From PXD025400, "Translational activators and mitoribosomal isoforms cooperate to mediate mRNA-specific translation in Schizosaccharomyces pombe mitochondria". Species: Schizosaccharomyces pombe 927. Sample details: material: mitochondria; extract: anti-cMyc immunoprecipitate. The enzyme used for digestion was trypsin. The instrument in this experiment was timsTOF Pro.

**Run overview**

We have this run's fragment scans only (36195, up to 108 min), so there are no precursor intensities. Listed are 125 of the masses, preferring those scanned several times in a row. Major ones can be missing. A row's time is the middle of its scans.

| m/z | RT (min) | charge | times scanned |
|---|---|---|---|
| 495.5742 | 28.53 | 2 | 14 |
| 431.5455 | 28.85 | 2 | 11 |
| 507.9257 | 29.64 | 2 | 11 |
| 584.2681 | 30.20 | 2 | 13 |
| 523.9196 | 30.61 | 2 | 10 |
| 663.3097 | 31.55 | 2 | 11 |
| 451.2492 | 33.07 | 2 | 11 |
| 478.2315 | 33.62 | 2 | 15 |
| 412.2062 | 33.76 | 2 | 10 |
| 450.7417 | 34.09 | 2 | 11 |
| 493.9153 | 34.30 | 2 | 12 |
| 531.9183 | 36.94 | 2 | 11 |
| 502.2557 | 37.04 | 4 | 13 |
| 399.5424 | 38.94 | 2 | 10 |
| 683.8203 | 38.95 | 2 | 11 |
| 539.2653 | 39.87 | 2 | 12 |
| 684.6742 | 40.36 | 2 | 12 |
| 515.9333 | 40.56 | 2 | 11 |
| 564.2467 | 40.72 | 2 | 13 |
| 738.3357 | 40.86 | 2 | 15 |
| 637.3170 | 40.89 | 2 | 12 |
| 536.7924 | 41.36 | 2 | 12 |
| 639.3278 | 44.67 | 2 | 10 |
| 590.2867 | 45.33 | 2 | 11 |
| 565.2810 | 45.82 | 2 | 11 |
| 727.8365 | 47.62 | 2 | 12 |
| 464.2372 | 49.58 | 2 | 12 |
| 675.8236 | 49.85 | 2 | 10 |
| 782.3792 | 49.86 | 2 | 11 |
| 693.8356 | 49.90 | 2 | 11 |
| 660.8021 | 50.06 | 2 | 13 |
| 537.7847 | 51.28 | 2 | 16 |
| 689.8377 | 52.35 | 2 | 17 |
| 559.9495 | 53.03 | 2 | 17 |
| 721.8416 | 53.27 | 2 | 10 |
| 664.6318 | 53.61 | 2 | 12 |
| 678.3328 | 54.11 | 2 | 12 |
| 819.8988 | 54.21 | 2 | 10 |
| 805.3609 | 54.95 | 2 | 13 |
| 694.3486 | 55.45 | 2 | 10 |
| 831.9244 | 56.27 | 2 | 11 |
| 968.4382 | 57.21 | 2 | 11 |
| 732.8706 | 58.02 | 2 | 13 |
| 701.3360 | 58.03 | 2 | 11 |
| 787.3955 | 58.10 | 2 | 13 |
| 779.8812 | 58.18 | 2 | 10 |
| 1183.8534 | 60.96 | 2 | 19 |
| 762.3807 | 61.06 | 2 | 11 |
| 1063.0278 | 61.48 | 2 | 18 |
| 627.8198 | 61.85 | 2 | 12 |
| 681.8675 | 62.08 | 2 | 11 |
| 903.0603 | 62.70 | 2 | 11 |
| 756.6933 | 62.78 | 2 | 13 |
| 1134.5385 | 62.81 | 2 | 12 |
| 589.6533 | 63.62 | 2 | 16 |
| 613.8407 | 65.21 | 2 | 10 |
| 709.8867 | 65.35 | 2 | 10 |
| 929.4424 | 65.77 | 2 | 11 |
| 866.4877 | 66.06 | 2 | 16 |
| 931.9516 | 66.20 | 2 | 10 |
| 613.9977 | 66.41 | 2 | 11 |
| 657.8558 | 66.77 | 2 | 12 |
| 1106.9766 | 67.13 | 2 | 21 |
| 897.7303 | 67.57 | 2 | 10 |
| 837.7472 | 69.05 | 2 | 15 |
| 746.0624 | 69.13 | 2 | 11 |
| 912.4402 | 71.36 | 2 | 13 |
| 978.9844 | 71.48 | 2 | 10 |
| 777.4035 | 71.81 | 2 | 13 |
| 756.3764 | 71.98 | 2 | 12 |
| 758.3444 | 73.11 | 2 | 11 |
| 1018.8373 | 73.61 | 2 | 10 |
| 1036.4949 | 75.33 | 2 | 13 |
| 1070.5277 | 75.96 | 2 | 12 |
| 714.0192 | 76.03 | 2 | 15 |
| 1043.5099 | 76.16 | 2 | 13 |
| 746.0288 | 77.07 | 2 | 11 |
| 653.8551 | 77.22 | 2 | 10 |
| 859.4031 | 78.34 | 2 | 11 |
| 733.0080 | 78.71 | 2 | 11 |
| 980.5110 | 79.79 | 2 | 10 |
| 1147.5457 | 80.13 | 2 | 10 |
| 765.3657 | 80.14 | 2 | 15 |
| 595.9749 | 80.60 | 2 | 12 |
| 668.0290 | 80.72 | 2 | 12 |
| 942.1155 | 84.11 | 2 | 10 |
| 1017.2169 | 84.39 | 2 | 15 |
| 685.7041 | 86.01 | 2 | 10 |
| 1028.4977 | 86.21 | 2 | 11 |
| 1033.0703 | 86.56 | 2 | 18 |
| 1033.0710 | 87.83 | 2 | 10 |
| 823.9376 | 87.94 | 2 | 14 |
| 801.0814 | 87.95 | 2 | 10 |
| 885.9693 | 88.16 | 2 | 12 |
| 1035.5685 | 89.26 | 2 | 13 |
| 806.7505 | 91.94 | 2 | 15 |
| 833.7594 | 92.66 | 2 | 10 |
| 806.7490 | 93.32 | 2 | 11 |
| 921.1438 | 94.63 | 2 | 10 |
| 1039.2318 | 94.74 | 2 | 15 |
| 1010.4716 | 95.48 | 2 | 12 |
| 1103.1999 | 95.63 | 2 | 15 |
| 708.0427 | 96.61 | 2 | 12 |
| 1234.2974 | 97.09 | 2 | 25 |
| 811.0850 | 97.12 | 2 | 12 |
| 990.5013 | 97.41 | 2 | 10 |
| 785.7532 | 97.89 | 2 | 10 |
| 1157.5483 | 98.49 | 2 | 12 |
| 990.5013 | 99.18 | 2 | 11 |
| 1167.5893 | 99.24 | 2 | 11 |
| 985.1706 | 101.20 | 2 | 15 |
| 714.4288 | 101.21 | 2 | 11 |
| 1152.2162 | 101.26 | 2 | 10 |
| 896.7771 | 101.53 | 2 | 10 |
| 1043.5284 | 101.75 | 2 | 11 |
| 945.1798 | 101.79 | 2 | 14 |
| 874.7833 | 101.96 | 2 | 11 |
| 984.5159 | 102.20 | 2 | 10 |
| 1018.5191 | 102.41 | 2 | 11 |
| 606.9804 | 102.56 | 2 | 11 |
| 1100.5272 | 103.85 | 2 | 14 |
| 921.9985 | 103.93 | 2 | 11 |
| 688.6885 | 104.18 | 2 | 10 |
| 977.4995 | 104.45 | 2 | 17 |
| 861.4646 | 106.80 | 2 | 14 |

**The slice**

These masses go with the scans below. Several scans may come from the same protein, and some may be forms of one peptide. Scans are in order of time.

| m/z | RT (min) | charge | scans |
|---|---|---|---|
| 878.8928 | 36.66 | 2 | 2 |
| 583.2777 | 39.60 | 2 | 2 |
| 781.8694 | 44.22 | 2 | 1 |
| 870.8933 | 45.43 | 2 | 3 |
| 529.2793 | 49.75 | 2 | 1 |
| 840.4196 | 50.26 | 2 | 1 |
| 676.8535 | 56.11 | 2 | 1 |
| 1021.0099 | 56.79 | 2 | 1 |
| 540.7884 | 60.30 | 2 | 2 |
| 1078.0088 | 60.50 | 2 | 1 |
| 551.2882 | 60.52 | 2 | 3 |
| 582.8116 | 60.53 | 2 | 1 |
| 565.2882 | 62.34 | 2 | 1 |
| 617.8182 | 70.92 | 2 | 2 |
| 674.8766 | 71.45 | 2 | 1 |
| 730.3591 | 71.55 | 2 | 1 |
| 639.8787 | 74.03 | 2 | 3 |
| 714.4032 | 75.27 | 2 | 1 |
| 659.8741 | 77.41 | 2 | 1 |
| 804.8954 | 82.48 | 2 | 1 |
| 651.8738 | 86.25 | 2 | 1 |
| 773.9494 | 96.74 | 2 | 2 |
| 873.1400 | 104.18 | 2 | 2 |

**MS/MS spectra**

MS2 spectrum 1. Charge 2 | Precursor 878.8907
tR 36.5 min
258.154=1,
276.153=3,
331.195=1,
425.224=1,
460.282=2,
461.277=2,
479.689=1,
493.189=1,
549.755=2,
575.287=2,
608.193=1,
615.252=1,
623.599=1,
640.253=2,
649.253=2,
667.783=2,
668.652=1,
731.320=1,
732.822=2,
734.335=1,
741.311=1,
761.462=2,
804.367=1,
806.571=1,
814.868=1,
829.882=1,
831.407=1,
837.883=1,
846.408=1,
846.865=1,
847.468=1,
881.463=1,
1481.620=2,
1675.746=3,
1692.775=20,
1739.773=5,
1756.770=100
Matched peaks:
1756.770 → parent
276.153 → y2
460.282 → y4
640.253 → b10-18^2+
1481.620 → b12
575.287 → y9^2+
649.253 → b10^2+
732.822 → y12^2+
846.408 → y7
741.311 → b12^2+
493.189 → b4
Best hit: EYAEDM(ox)REQELAEK
Probability: 90%
Other possibilities: none
Protein: Secretory component protein psh3 (psh3, Q9Y876)

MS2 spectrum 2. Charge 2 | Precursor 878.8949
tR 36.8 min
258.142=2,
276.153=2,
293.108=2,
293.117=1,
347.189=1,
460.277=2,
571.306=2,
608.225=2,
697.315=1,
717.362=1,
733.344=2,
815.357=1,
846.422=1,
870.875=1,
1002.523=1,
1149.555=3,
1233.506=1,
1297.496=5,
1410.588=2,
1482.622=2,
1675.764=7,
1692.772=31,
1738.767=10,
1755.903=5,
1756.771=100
Same precursor as scan 1 and at about the same time. The peaks in common include that scan's y2, y4 and y7.
Matched peaks:
1756.771 → parent
1297.496 → b10
1149.555 → y9
460.277 → y4
258.142 → y2-18
1410.588 → b11
608.225 → b5
571.306 → y5-18
276.153 → y2
697.315 → y11^2+
347.189 → y3
1233.506 → b10-64
1002.523 → y8
846.422 → y7
293.117 → b2
Best hit: EYAEDM(ox)REQELAEK
Probability: 90%
Other possibilities: none
Protein: Secretory component protein psh3 (psh3, Q9Y876)

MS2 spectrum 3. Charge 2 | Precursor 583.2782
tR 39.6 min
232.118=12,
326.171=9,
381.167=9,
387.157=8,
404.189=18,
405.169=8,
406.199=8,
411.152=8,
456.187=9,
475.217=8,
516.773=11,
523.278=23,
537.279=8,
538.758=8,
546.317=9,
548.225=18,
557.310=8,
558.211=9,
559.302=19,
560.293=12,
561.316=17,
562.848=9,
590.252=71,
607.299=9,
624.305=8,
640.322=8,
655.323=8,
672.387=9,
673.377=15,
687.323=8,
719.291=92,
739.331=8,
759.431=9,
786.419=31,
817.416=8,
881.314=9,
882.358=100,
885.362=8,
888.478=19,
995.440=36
Matched peaks:
882.358 → y7
719.291 → y6
590.252 → y5
995.440 → y8
404.189 → y3
538.758 → y9-18^2+
406.199 → int(IYE)
Best hit: AVIYEADNDR
Probability: 99%
Other possibilities: none
Protein: Large ribosomal subunit protein uL4m (yml6, O74801)

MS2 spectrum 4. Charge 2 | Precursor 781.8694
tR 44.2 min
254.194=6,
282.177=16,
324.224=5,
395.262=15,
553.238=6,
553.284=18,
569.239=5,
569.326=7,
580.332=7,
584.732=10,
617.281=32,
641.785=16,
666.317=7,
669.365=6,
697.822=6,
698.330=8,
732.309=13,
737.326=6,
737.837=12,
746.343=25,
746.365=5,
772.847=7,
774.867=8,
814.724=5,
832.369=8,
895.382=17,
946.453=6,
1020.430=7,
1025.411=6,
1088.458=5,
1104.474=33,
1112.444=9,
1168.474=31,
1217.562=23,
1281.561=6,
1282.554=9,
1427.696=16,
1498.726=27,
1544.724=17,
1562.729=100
Matched peaks:
1562.729 → parent
1104.474 → y10-64
617.281 → y5
1168.474 → y10
746.343 → y13^2+
1217.562 → y11-64
553.284 → y5-64
895.382 → y7
282.177 → b3
1427.696 → y13-64
395.262 → b4
732.309 → y6
737.837 → y13-17^2+
584.732 → y10^2+
1282.554 → y11 isotope
698.330 → y12^2+ isotope
772.847 → parent-18^2+
946.453 → b9
1281.561 → y11
697.822 → y12^2+
Best hit: APLLGSEYDHSM(ox)AR
Probability: 98%
Other possibilities: none
Protein: Vacuolar calcium ion transporter (vcx1, O59768)

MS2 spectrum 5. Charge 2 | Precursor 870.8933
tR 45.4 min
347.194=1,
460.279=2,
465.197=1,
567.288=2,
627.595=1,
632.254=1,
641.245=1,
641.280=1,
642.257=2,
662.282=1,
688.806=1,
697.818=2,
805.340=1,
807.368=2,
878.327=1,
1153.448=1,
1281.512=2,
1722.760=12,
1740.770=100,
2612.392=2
Against scan 2, this peptide measures about 16.00 Da lighter. Shared peaks include that scan's y3 and y4. Shifted by that mass: scan 2's b10 to 1281.512.
Matched peaks:
567.288 → y9^2+
1281.512 → b10
460.279 → y4
347.194 → y3
632.254 → b10-18^2+
Best hit: EYAEDMREQELAEK
Probability: 60%
Other possibilities: none
Protein: Secretory component protein psh3 (psh3, Q9Y876), if the peptide is right

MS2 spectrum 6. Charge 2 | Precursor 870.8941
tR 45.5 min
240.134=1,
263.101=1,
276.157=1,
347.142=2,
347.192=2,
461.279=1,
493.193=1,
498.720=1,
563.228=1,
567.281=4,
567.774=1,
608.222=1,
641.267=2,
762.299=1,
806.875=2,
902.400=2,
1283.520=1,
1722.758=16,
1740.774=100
Against scan 1, the neutral mass is about 15.99 Da lighter. Recurring here: scan 1's b4 and y2. Moved by the same mass, divided by the ion's charge: scan 1's b10^2+ to 641.267, y9^2+ to 567.281.
Matched peaks:
1740.774 → parent
567.281 → y9^2+
347.192 → y3
641.267 → b10^2+
493.193 → b4
276.157 → y2
608.222 → b5
Best hit: EYAEDMREQELAEK
Probability: 90%
Other possibilities: none
Protein: Secretory component protein psh3 (psh3, Q9Y876)

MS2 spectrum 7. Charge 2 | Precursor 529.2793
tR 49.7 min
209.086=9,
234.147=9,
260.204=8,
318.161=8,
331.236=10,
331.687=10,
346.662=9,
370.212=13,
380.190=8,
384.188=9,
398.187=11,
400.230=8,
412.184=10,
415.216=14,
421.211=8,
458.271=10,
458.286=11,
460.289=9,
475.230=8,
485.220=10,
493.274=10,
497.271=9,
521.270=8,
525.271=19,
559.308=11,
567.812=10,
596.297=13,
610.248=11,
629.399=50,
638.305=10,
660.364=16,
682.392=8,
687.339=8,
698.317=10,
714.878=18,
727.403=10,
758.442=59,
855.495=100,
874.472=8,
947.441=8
Matched peaks:
855.495 → y8
758.442 → y7
629.399 → y6
331.236 → y3
412.184 → int(PEAN)
Best hit: SDPEANLALK
Probability: 80%
Other possibilities: none
Protein: Curved DNA-binding protein (cdb4, Q09184), if the peptide is right

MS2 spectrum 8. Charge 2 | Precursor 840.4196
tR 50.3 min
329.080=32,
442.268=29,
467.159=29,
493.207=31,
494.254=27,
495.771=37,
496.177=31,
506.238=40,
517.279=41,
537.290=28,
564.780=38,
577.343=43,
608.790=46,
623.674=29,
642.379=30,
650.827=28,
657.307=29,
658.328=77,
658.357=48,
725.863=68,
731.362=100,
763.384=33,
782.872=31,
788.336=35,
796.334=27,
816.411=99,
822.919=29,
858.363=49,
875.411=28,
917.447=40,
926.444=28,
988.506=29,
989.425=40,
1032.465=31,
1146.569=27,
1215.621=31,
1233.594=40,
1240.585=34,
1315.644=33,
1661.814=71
Matched peaks:
731.362 → b14^2+
816.411 → b8
658.328 → b6
608.790 → b12-17^2+
917.447 → b9
1233.594 → b12
564.780 → b11-18^2+
1315.644 → b13-17
763.384 → y7
442.268 → b4
1146.569 → b11
Best hit: AKLESESATTQSVETV
Probability: 90%
Other possibilities: none
Protein: Secretory component protein psh3 (psh3, Q9Y876)

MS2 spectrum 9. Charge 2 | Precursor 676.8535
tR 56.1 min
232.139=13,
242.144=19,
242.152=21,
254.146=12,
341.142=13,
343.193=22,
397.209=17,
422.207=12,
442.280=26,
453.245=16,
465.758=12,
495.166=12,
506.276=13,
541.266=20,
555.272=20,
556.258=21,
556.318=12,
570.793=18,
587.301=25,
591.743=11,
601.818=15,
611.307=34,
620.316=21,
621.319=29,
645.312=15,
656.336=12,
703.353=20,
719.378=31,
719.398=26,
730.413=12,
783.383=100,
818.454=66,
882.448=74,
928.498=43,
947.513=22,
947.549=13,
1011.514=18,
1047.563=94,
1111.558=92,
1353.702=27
Matched peaks:
783.383 → y6
1047.563 → y9-64
1111.558 → y9
882.448 → y7
818.454 → y7-64
611.307 → y10-18^2+
442.280 → y4-64
343.193 → b3
620.316 → y5
242.152 → b2
453.245 → b4-18
506.276 → y4
556.318 → y5-64
Best hit: LQTQVYNLAM(ox)R
Probability: 99%
Other possibilities: none
Protein: Large ribosomal subunit protein uL4m (yml6, O74801)

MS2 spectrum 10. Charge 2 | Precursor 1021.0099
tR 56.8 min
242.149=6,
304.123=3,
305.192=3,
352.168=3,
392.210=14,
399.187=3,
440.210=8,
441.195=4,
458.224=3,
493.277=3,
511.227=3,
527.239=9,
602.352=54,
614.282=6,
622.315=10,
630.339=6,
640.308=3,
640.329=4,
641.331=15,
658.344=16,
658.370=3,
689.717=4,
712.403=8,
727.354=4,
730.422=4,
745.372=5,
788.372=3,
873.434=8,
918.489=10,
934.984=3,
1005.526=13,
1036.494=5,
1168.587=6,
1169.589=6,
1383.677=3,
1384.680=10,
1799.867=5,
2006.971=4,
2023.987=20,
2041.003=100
Matched peaks:
2041.003 → parent
602.352 → y6
658.344 → b6
392.210 → y4
1005.526 → y10
918.489 → y9
527.239 → b5-18
440.210 → b4-18
712.403 → y7-18
873.434 → b8
1169.589 → y11 isotope
1168.587 → y11
242.149 → b2
1799.867 → y17
745.372 → b7
1036.494 → b9
727.354 → b7-18
640.329 → b6-18
441.195 → b4-17
1383.677 → y13
458.224 → b4
640.308 → y12-17^2+
Best hit: LQSESISQYSSTQPISSAK
Probability: 99%
Other possibilities: none
Protein: Uncharacterized mitochondrial carrier P23A10.06 (SPBP23A10.06, Q9P7X9)

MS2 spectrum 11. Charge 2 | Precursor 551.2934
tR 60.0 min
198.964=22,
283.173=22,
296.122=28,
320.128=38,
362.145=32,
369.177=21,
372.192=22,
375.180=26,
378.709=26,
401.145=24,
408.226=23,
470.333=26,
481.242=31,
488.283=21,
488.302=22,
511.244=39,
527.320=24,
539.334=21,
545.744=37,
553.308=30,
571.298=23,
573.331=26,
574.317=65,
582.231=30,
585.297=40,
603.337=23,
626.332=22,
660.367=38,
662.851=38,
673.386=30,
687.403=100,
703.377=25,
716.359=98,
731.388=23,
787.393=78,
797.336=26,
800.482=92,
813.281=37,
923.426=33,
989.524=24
Matched peaks:
687.403 → y6
800.482 → y7
574.317 → y5
Best hit: GDELLNEAIK
Probability: 85%
Other possibilities: none
Protein: Curved DNA-binding protein (cdb4, Q09184)

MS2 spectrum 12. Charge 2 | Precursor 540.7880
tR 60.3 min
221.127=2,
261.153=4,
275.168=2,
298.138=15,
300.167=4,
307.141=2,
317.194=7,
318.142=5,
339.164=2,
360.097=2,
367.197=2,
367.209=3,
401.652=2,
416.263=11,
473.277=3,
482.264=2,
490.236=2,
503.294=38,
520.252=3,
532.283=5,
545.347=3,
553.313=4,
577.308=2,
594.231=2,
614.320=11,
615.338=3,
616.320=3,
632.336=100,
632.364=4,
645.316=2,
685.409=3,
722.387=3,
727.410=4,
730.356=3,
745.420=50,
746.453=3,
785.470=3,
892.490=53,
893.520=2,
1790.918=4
Matched peaks:
632.336 → y6
892.490 → y8
745.420 → y7
503.294 → y5
416.263 → y4
317.194 → y3
318.142 → b3-18
300.167 → y3-17
727.410 → y7-18
Best hit: STFLESVAAR
Probability: 99%
Other possibilities: none
Protein: Uncharacterized ABC transporter ATP-binding protein C16H5.08c (SPBC16H5.08c, O42943)

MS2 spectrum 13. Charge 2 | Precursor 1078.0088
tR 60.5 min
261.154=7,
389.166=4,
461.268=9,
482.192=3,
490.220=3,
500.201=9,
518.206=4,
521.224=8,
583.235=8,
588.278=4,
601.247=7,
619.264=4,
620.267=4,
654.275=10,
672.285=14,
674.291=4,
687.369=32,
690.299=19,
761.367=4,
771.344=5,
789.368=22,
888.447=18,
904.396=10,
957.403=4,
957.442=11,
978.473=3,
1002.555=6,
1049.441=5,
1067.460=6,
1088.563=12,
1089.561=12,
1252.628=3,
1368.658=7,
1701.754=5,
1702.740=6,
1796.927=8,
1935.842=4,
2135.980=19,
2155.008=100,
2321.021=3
Matched peaks:
2155.008 → parent
687.369 → y6
789.368 → b8
690.299 → b7
888.447 → y8
672.285 → b7-18
1089.561 → y10 isotope
1088.563 → y10
904.396 → b9
461.268 → y4
500.201 → b5-18
601.247 → b6-18
261.154 → y2
1067.460 → b10
1049.441 → b10-18
771.344 → b8-18
761.367 → a8
619.264 → b6
518.206 → b5
389.166 → b4
490.220 → a5
Best hit: EATSETAVDYSLSNPETVNK
Probability: 99%
Other possibilities: none
Protein: Curved DNA-binding protein (cdb4, Q09184)

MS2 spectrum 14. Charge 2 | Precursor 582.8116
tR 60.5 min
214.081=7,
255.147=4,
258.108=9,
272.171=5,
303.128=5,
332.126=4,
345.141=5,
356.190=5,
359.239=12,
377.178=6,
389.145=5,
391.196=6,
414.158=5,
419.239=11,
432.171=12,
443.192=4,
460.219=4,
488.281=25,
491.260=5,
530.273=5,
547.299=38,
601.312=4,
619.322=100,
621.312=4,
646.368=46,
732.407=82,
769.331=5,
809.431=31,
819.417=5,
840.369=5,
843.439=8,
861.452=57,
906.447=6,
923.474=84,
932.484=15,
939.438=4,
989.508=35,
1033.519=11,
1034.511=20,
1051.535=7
Matched peaks:
923.474 → y7
646.368 → y5
547.299 → y4
809.431 → y6
1034.511 → y8-17
419.239 → y3
1051.535 → y8
906.447 → y7-17
391.196 → int(YVQ)
356.190 → b3
272.171 → y2
530.273 → y4-17
255.147 → y2-17
Best hit: LQNYVQFPR
Probability: 99%
Other possibilities: none
Protein: Secretory component protein psh3 (psh3, Q9Y876)
Probably mixed in: SSGAEIMEAIR/2 at m/z 582.29, with b4 303.128, y3 359.239, b5 432.171, y4 488.281, y5 619.322, y6 732.407, y7 861.452, y8 932.484, y9 989.508

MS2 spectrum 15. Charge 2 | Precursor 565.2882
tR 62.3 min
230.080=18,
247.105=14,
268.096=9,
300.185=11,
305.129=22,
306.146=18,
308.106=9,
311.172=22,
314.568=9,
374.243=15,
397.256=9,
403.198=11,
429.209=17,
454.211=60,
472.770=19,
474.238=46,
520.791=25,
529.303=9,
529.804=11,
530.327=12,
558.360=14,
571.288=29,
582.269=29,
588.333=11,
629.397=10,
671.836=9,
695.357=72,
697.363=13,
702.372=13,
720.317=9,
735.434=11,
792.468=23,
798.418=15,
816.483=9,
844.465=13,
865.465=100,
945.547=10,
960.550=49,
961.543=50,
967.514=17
Matched peaks:
865.465 → y7
695.357 → y5
454.211 → y3
582.269 → y4
247.105 → b2-18
Best hit: YTGLIQC(cam)FK
Probability: 99%
Other possibilities: none
Protein: Mitochondrial carrier protein rim2 (rim2, Q9P6L7)

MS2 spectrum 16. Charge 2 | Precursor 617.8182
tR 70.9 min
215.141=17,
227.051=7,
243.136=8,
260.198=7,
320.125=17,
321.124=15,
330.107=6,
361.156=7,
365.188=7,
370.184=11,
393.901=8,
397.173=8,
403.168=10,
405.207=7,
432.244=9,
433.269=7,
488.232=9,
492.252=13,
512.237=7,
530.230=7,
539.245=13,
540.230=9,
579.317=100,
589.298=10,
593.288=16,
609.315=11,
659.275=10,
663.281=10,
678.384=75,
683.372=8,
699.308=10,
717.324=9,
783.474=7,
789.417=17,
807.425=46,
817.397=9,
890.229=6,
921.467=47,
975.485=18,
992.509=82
Matched peaks:
579.317 → y5
992.509 → y9
678.384 → y6
921.467 → y8
807.425 → y7
975.485 → y9-17
789.417 → y7-18
215.141 → a2
320.125 → int(FDG)
539.245 → b5-18
609.315 → parent-17^2+
432.244 → y4
540.230 → b5-17
243.136 → b2
260.198 → y2
Best hit: EIANEVFDGLK
Probability: 99%
Other possibilities: none
Protein: Uncharacterized mitochondrial carrier P23A10.06 (SPBP23A10.06, Q9P7X9)

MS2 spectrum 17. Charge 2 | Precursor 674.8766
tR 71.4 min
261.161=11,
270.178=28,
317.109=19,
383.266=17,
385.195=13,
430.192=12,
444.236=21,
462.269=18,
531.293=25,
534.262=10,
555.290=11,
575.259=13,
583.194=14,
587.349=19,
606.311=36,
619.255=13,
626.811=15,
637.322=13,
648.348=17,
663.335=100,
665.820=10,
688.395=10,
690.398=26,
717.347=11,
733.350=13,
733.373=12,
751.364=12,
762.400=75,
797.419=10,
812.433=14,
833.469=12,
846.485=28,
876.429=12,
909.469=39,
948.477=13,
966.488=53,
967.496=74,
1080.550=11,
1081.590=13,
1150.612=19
Matched peaks:
663.335 → y7
762.400 → y8
966.488 → y10
909.469 → y9
606.311 → y6
270.178 → b3
317.109 → int(GGSD)
1150.612 → y12
383.266 → b4
948.477 → y10-18
Best hit: VVAIGFVGGSDLSK
Probability: 99%
Other possibilities: none
Protein: Phosphomannomutase (pmm1, Q9UTJ2)

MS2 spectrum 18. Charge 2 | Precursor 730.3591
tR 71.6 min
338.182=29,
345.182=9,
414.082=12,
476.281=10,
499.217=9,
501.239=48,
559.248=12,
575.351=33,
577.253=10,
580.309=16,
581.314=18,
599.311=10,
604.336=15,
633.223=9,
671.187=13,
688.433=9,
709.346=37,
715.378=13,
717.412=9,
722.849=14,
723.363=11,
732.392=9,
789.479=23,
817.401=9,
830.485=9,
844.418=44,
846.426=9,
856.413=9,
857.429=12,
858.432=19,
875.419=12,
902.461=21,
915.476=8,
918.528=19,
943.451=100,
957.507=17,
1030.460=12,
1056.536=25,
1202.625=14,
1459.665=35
Matched peaks:
943.451 → y7
709.346 → y5
338.182 → y2
1056.536 → y8
580.309 → y4
856.413 → y6
Best hit: STSQLSFEELYR
Probability: 99%
Other possibilities: none
Protein: Cullin-3 (cul3, Q09760)

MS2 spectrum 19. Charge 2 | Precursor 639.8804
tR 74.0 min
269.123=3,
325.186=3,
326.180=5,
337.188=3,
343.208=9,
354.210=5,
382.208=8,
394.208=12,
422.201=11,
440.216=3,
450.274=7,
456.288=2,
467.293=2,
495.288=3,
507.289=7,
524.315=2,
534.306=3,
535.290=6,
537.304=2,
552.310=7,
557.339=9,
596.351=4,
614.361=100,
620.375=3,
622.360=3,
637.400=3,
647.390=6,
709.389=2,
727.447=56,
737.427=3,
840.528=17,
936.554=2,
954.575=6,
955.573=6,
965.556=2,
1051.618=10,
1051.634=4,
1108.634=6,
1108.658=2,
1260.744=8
Matched peaks:
614.361 → y6
727.447 → y7
840.528 → y8
422.201 → b5-17
1051.618 → y10
557.339 → y5
343.208 → y3
382.208 → int(LGPN)
552.310 → b6
955.573 → y9 isotope
647.390 → b7-18
954.575 → y9
535.290 → b6-17
326.180 → y3-17
596.351 → y6-18
269.123 → int(GPN)
325.186 → b4
495.288 → int(PNLIG)
534.306 → b6-18
524.315 → a6
456.288 → y4
936.554 → b10
1108.658 → y11
Best hit: GLGPNLIGTIPAR
Probability: 99%
Other possibilities: none
Protein: Mitochondrial carrier protein rim2 (rim2, Q9P6L7)

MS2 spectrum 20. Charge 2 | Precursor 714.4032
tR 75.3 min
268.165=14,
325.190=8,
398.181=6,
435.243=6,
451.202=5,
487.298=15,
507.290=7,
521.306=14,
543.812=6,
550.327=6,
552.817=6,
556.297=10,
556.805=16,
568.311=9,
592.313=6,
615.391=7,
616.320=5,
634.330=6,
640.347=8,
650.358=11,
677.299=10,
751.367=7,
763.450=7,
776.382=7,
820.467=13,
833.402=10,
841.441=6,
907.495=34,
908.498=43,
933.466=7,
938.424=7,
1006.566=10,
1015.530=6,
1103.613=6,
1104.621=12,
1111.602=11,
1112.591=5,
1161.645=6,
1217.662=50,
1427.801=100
Matched peaks:
1427.801 → parent
1217.662 → y12
907.495 → y8
487.298 → y4
521.306 → b6
268.165 → b3
820.467 → y7
650.358 → y5
1006.566 → y9
325.190 → b4
763.450 → y6
1103.613 → y10
Best hit: PLGGPVSGLYQIAR
Probability: 99%
Other possibilities: none
Protein: Uncharacterized mitochondrial carrier P23A10.06 (SPBP23A10.06, Q9P7X9)

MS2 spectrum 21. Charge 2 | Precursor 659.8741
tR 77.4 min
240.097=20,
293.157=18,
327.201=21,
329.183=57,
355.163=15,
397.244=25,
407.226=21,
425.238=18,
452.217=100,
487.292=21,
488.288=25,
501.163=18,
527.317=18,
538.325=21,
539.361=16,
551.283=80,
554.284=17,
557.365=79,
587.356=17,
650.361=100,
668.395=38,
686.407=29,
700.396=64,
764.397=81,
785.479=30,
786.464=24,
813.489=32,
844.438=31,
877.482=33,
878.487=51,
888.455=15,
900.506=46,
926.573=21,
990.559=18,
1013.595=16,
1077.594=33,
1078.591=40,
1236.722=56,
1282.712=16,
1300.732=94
Matched peaks:
452.217 → y4
650.361 → y6
764.397 → y7
551.283 → y5
700.396 → y7-64
329.183 → b3
1078.591 → y10 isotope
1077.594 → y10
877.482 → y8
327.201 → int(LNV)
538.325 → b5-17
990.559 → y9
425.238 → b4-17
1013.595 → y10-64
Best hit: QLSLLNVVGM(ox)TK
Probability: 99%
Other possibilities: none
Protein: Vacuolar calcium ion transporter (vcx1, O59768)

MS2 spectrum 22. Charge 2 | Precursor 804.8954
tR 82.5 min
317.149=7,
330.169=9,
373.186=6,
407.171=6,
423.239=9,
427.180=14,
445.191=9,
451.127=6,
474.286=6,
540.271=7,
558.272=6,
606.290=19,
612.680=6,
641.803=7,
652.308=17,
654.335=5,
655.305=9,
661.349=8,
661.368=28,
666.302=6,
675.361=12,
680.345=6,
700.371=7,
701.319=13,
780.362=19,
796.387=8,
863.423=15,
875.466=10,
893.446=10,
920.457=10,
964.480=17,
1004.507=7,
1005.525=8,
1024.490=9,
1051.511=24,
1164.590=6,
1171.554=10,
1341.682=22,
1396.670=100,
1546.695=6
Matched peaks:
661.368 → y5
1051.511 → y9
964.480 → y8
863.423 → y7
427.180 → b4-18
445.191 → b4
330.169 → int(LSE)
796.387 → parent-17^2+
540.271 → b5-18
558.272 → b5
1164.590 → y10
Best hit: DLSELSTSDPIFER
Probability: 90%
Other possibilities: none
Protein: Uncharacterized ABC transporter ATP-binding protein C16H5.08c (SPBC16H5.08c, O42943)

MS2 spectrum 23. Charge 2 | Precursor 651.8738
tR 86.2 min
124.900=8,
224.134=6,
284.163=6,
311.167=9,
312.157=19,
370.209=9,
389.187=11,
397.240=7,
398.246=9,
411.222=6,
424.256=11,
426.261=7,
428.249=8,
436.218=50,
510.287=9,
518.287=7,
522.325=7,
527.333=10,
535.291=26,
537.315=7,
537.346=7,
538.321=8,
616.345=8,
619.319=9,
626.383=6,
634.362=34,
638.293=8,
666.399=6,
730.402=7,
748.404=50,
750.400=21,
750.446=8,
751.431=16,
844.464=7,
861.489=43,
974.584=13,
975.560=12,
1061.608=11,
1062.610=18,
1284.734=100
Relative to scan 21, this peptide measures about 16.00 Da lighter. Moved by the same mass: that scan's y4 to 436.218, y5 to 535.291, y6 to 634.362, y7 to 748.404, y8 to 861.489.
Matched peaks:
436.218 → y4
748.404 → y7
861.489 → y8
634.362 → y6
535.291 → y5
312.157 → b3-17
751.431 → b7-17
974.584 → y9
424.256 → b4-18
389.187 → int(VGMT)
1061.608 → y10
370.209 → int(NVVG)
428.249 → int(SLLN)
750.446 → b7-18
538.321 → b5-17
616.345 → y6-18
844.464 → y8-17
730.402 → y7-18
537.346 → b5-18
Best hit: QLSLLNVVGMTK
Probability: 99%
Other possibilities: none
Protein: Vacuolar calcium ion transporter (vcx1, O59768)

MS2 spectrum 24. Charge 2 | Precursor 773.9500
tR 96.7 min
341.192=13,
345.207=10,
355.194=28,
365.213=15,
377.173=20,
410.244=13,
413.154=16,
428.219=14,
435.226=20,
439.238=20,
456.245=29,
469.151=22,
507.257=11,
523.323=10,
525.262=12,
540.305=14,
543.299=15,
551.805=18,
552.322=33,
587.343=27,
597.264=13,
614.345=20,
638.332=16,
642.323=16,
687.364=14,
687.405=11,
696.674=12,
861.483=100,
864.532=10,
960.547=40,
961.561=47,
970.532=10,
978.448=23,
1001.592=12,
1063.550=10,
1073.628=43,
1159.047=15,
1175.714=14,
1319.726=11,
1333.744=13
Matched peaks:
861.483 → y7
1073.628 → y9
960.547 → y8
456.245 → b5-18
355.194 → b4-18
587.343 → b6
Best hit: TISATIVSPIELFR
Probability: 60%
Other possibilities: none
Protein: Uncharacterized mitochondrial carrier P23A10.06 (SPBP23A10.06, Q9P7X9), if the peptide is right

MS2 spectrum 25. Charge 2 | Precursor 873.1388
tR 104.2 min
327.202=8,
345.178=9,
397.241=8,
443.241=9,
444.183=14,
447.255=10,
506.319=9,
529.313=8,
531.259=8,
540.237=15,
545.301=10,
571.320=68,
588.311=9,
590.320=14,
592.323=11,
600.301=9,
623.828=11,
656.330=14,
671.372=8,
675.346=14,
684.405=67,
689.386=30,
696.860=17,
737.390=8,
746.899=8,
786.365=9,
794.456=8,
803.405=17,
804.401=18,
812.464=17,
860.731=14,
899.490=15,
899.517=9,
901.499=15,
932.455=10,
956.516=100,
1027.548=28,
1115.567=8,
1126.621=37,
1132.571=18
Matched peaks: none made
Best hit: unassigned

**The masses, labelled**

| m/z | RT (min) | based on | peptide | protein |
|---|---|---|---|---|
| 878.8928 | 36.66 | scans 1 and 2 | EYAEDM(ox)REQELAEK | psh3 |
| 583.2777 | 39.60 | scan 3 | AVIYEADNDR | yml6 |
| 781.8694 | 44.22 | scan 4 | APLLGSEYDHSM(ox)AR | vcx1 |
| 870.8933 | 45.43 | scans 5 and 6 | EYAEDMREQELAEK | psh3 |
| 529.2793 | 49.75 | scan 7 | SDPEANLALK (uncertain) | cdb4, if the peptide is right |
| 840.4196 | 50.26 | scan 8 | AKLESESATTQSVETV | psh3 |
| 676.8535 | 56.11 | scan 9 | LQTQVYNLAM(ox)R | yml6 |
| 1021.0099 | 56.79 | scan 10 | LQSESISQYSSTQPISSAK | SPBP23A10.06 |
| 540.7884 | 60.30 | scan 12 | STFLESVAAR | SPBC16H5.08c |
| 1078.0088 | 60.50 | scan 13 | EATSETAVDYSLSNPETVNK | cdb4 |
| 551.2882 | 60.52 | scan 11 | GDELLNEAIK | cdb4 |
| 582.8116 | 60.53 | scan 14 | LQNYVQFPR | psh3 |
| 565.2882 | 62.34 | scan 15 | YTGLIQC(cam)FK | rim2 |
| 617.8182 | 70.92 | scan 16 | EIANEVFDGLK | SPBP23A10.06 |
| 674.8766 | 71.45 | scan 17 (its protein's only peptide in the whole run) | VVAIGFVGGSDLSK | pmm1 (rests on one peptide) |
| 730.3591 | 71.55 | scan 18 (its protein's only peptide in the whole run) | STSQLSFEELYR | cul3 (rests on one peptide) |
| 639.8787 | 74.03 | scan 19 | GLGPNLIGTIPAR | rim2 |
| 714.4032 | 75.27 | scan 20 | PLGGPVSGLYQIAR | SPBP23A10.06 |
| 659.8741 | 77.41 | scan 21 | QLSLLNVVGM(ox)TK | vcx1 |
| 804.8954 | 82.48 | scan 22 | DLSELSTSDPIFER | SPBC16H5.08c |
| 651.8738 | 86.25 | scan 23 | QLSLLNVVGMTK | vcx1 |
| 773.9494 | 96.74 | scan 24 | TISATIVSPIELFR (uncertain) | SPBP23A10.06, if the peptide is right |
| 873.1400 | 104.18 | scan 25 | unlabelled | - |

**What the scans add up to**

- Scans 1, 2, 6, 8 and 14: 3 peptides of Secretory component protein psh3 (psh3, Q9Y876). These scans cover residues 128-136 and 177-206 of its 215 residues. Scan 5 may belong here too.
- Scans 3 and 9: 2 peptides of Large ribosomal subunit protein uL4m (yml6, O74801). These scans cover residues 41-50 and 106-116 of its 261 residues.
- Scans 4, 21 and 23: 2 peptides of Vacuolar calcium ion transporter (vcx1, O59768). These scans cover residues 29-54 of its 412 residues.
- Scans 10, 16 and 20: 3 peptides of Uncharacterized mitochondrial carrier P23A10.06 (SPBP23A10.06, Q9P7X9). These scans cover residues 52-70, 81-94 and 178-188 of its 335 residues. Scan 24 may belong here too.
- Scans 11 and 13: 2 peptides of Curved DNA-binding protein (cdb4, Q09184). These scans cover residues 5-24 and 56-65 of its 381 residues. Scan 7 may belong here too.
- Scans 12 and 22: 2 peptides of Uncharacterized ABC transporter ATP-binding protein C16H5.08c (SPBC16H5.08c, O42943). These scans cover residues 48-61 and 115-124 of its 618 residues.
- Scans 15 and 19: 2 peptides of Mitochondrial carrier protein rim2 (rim2, Q9P6L7). These scans cover residues 111-123 and 298-306 of its 347 residues.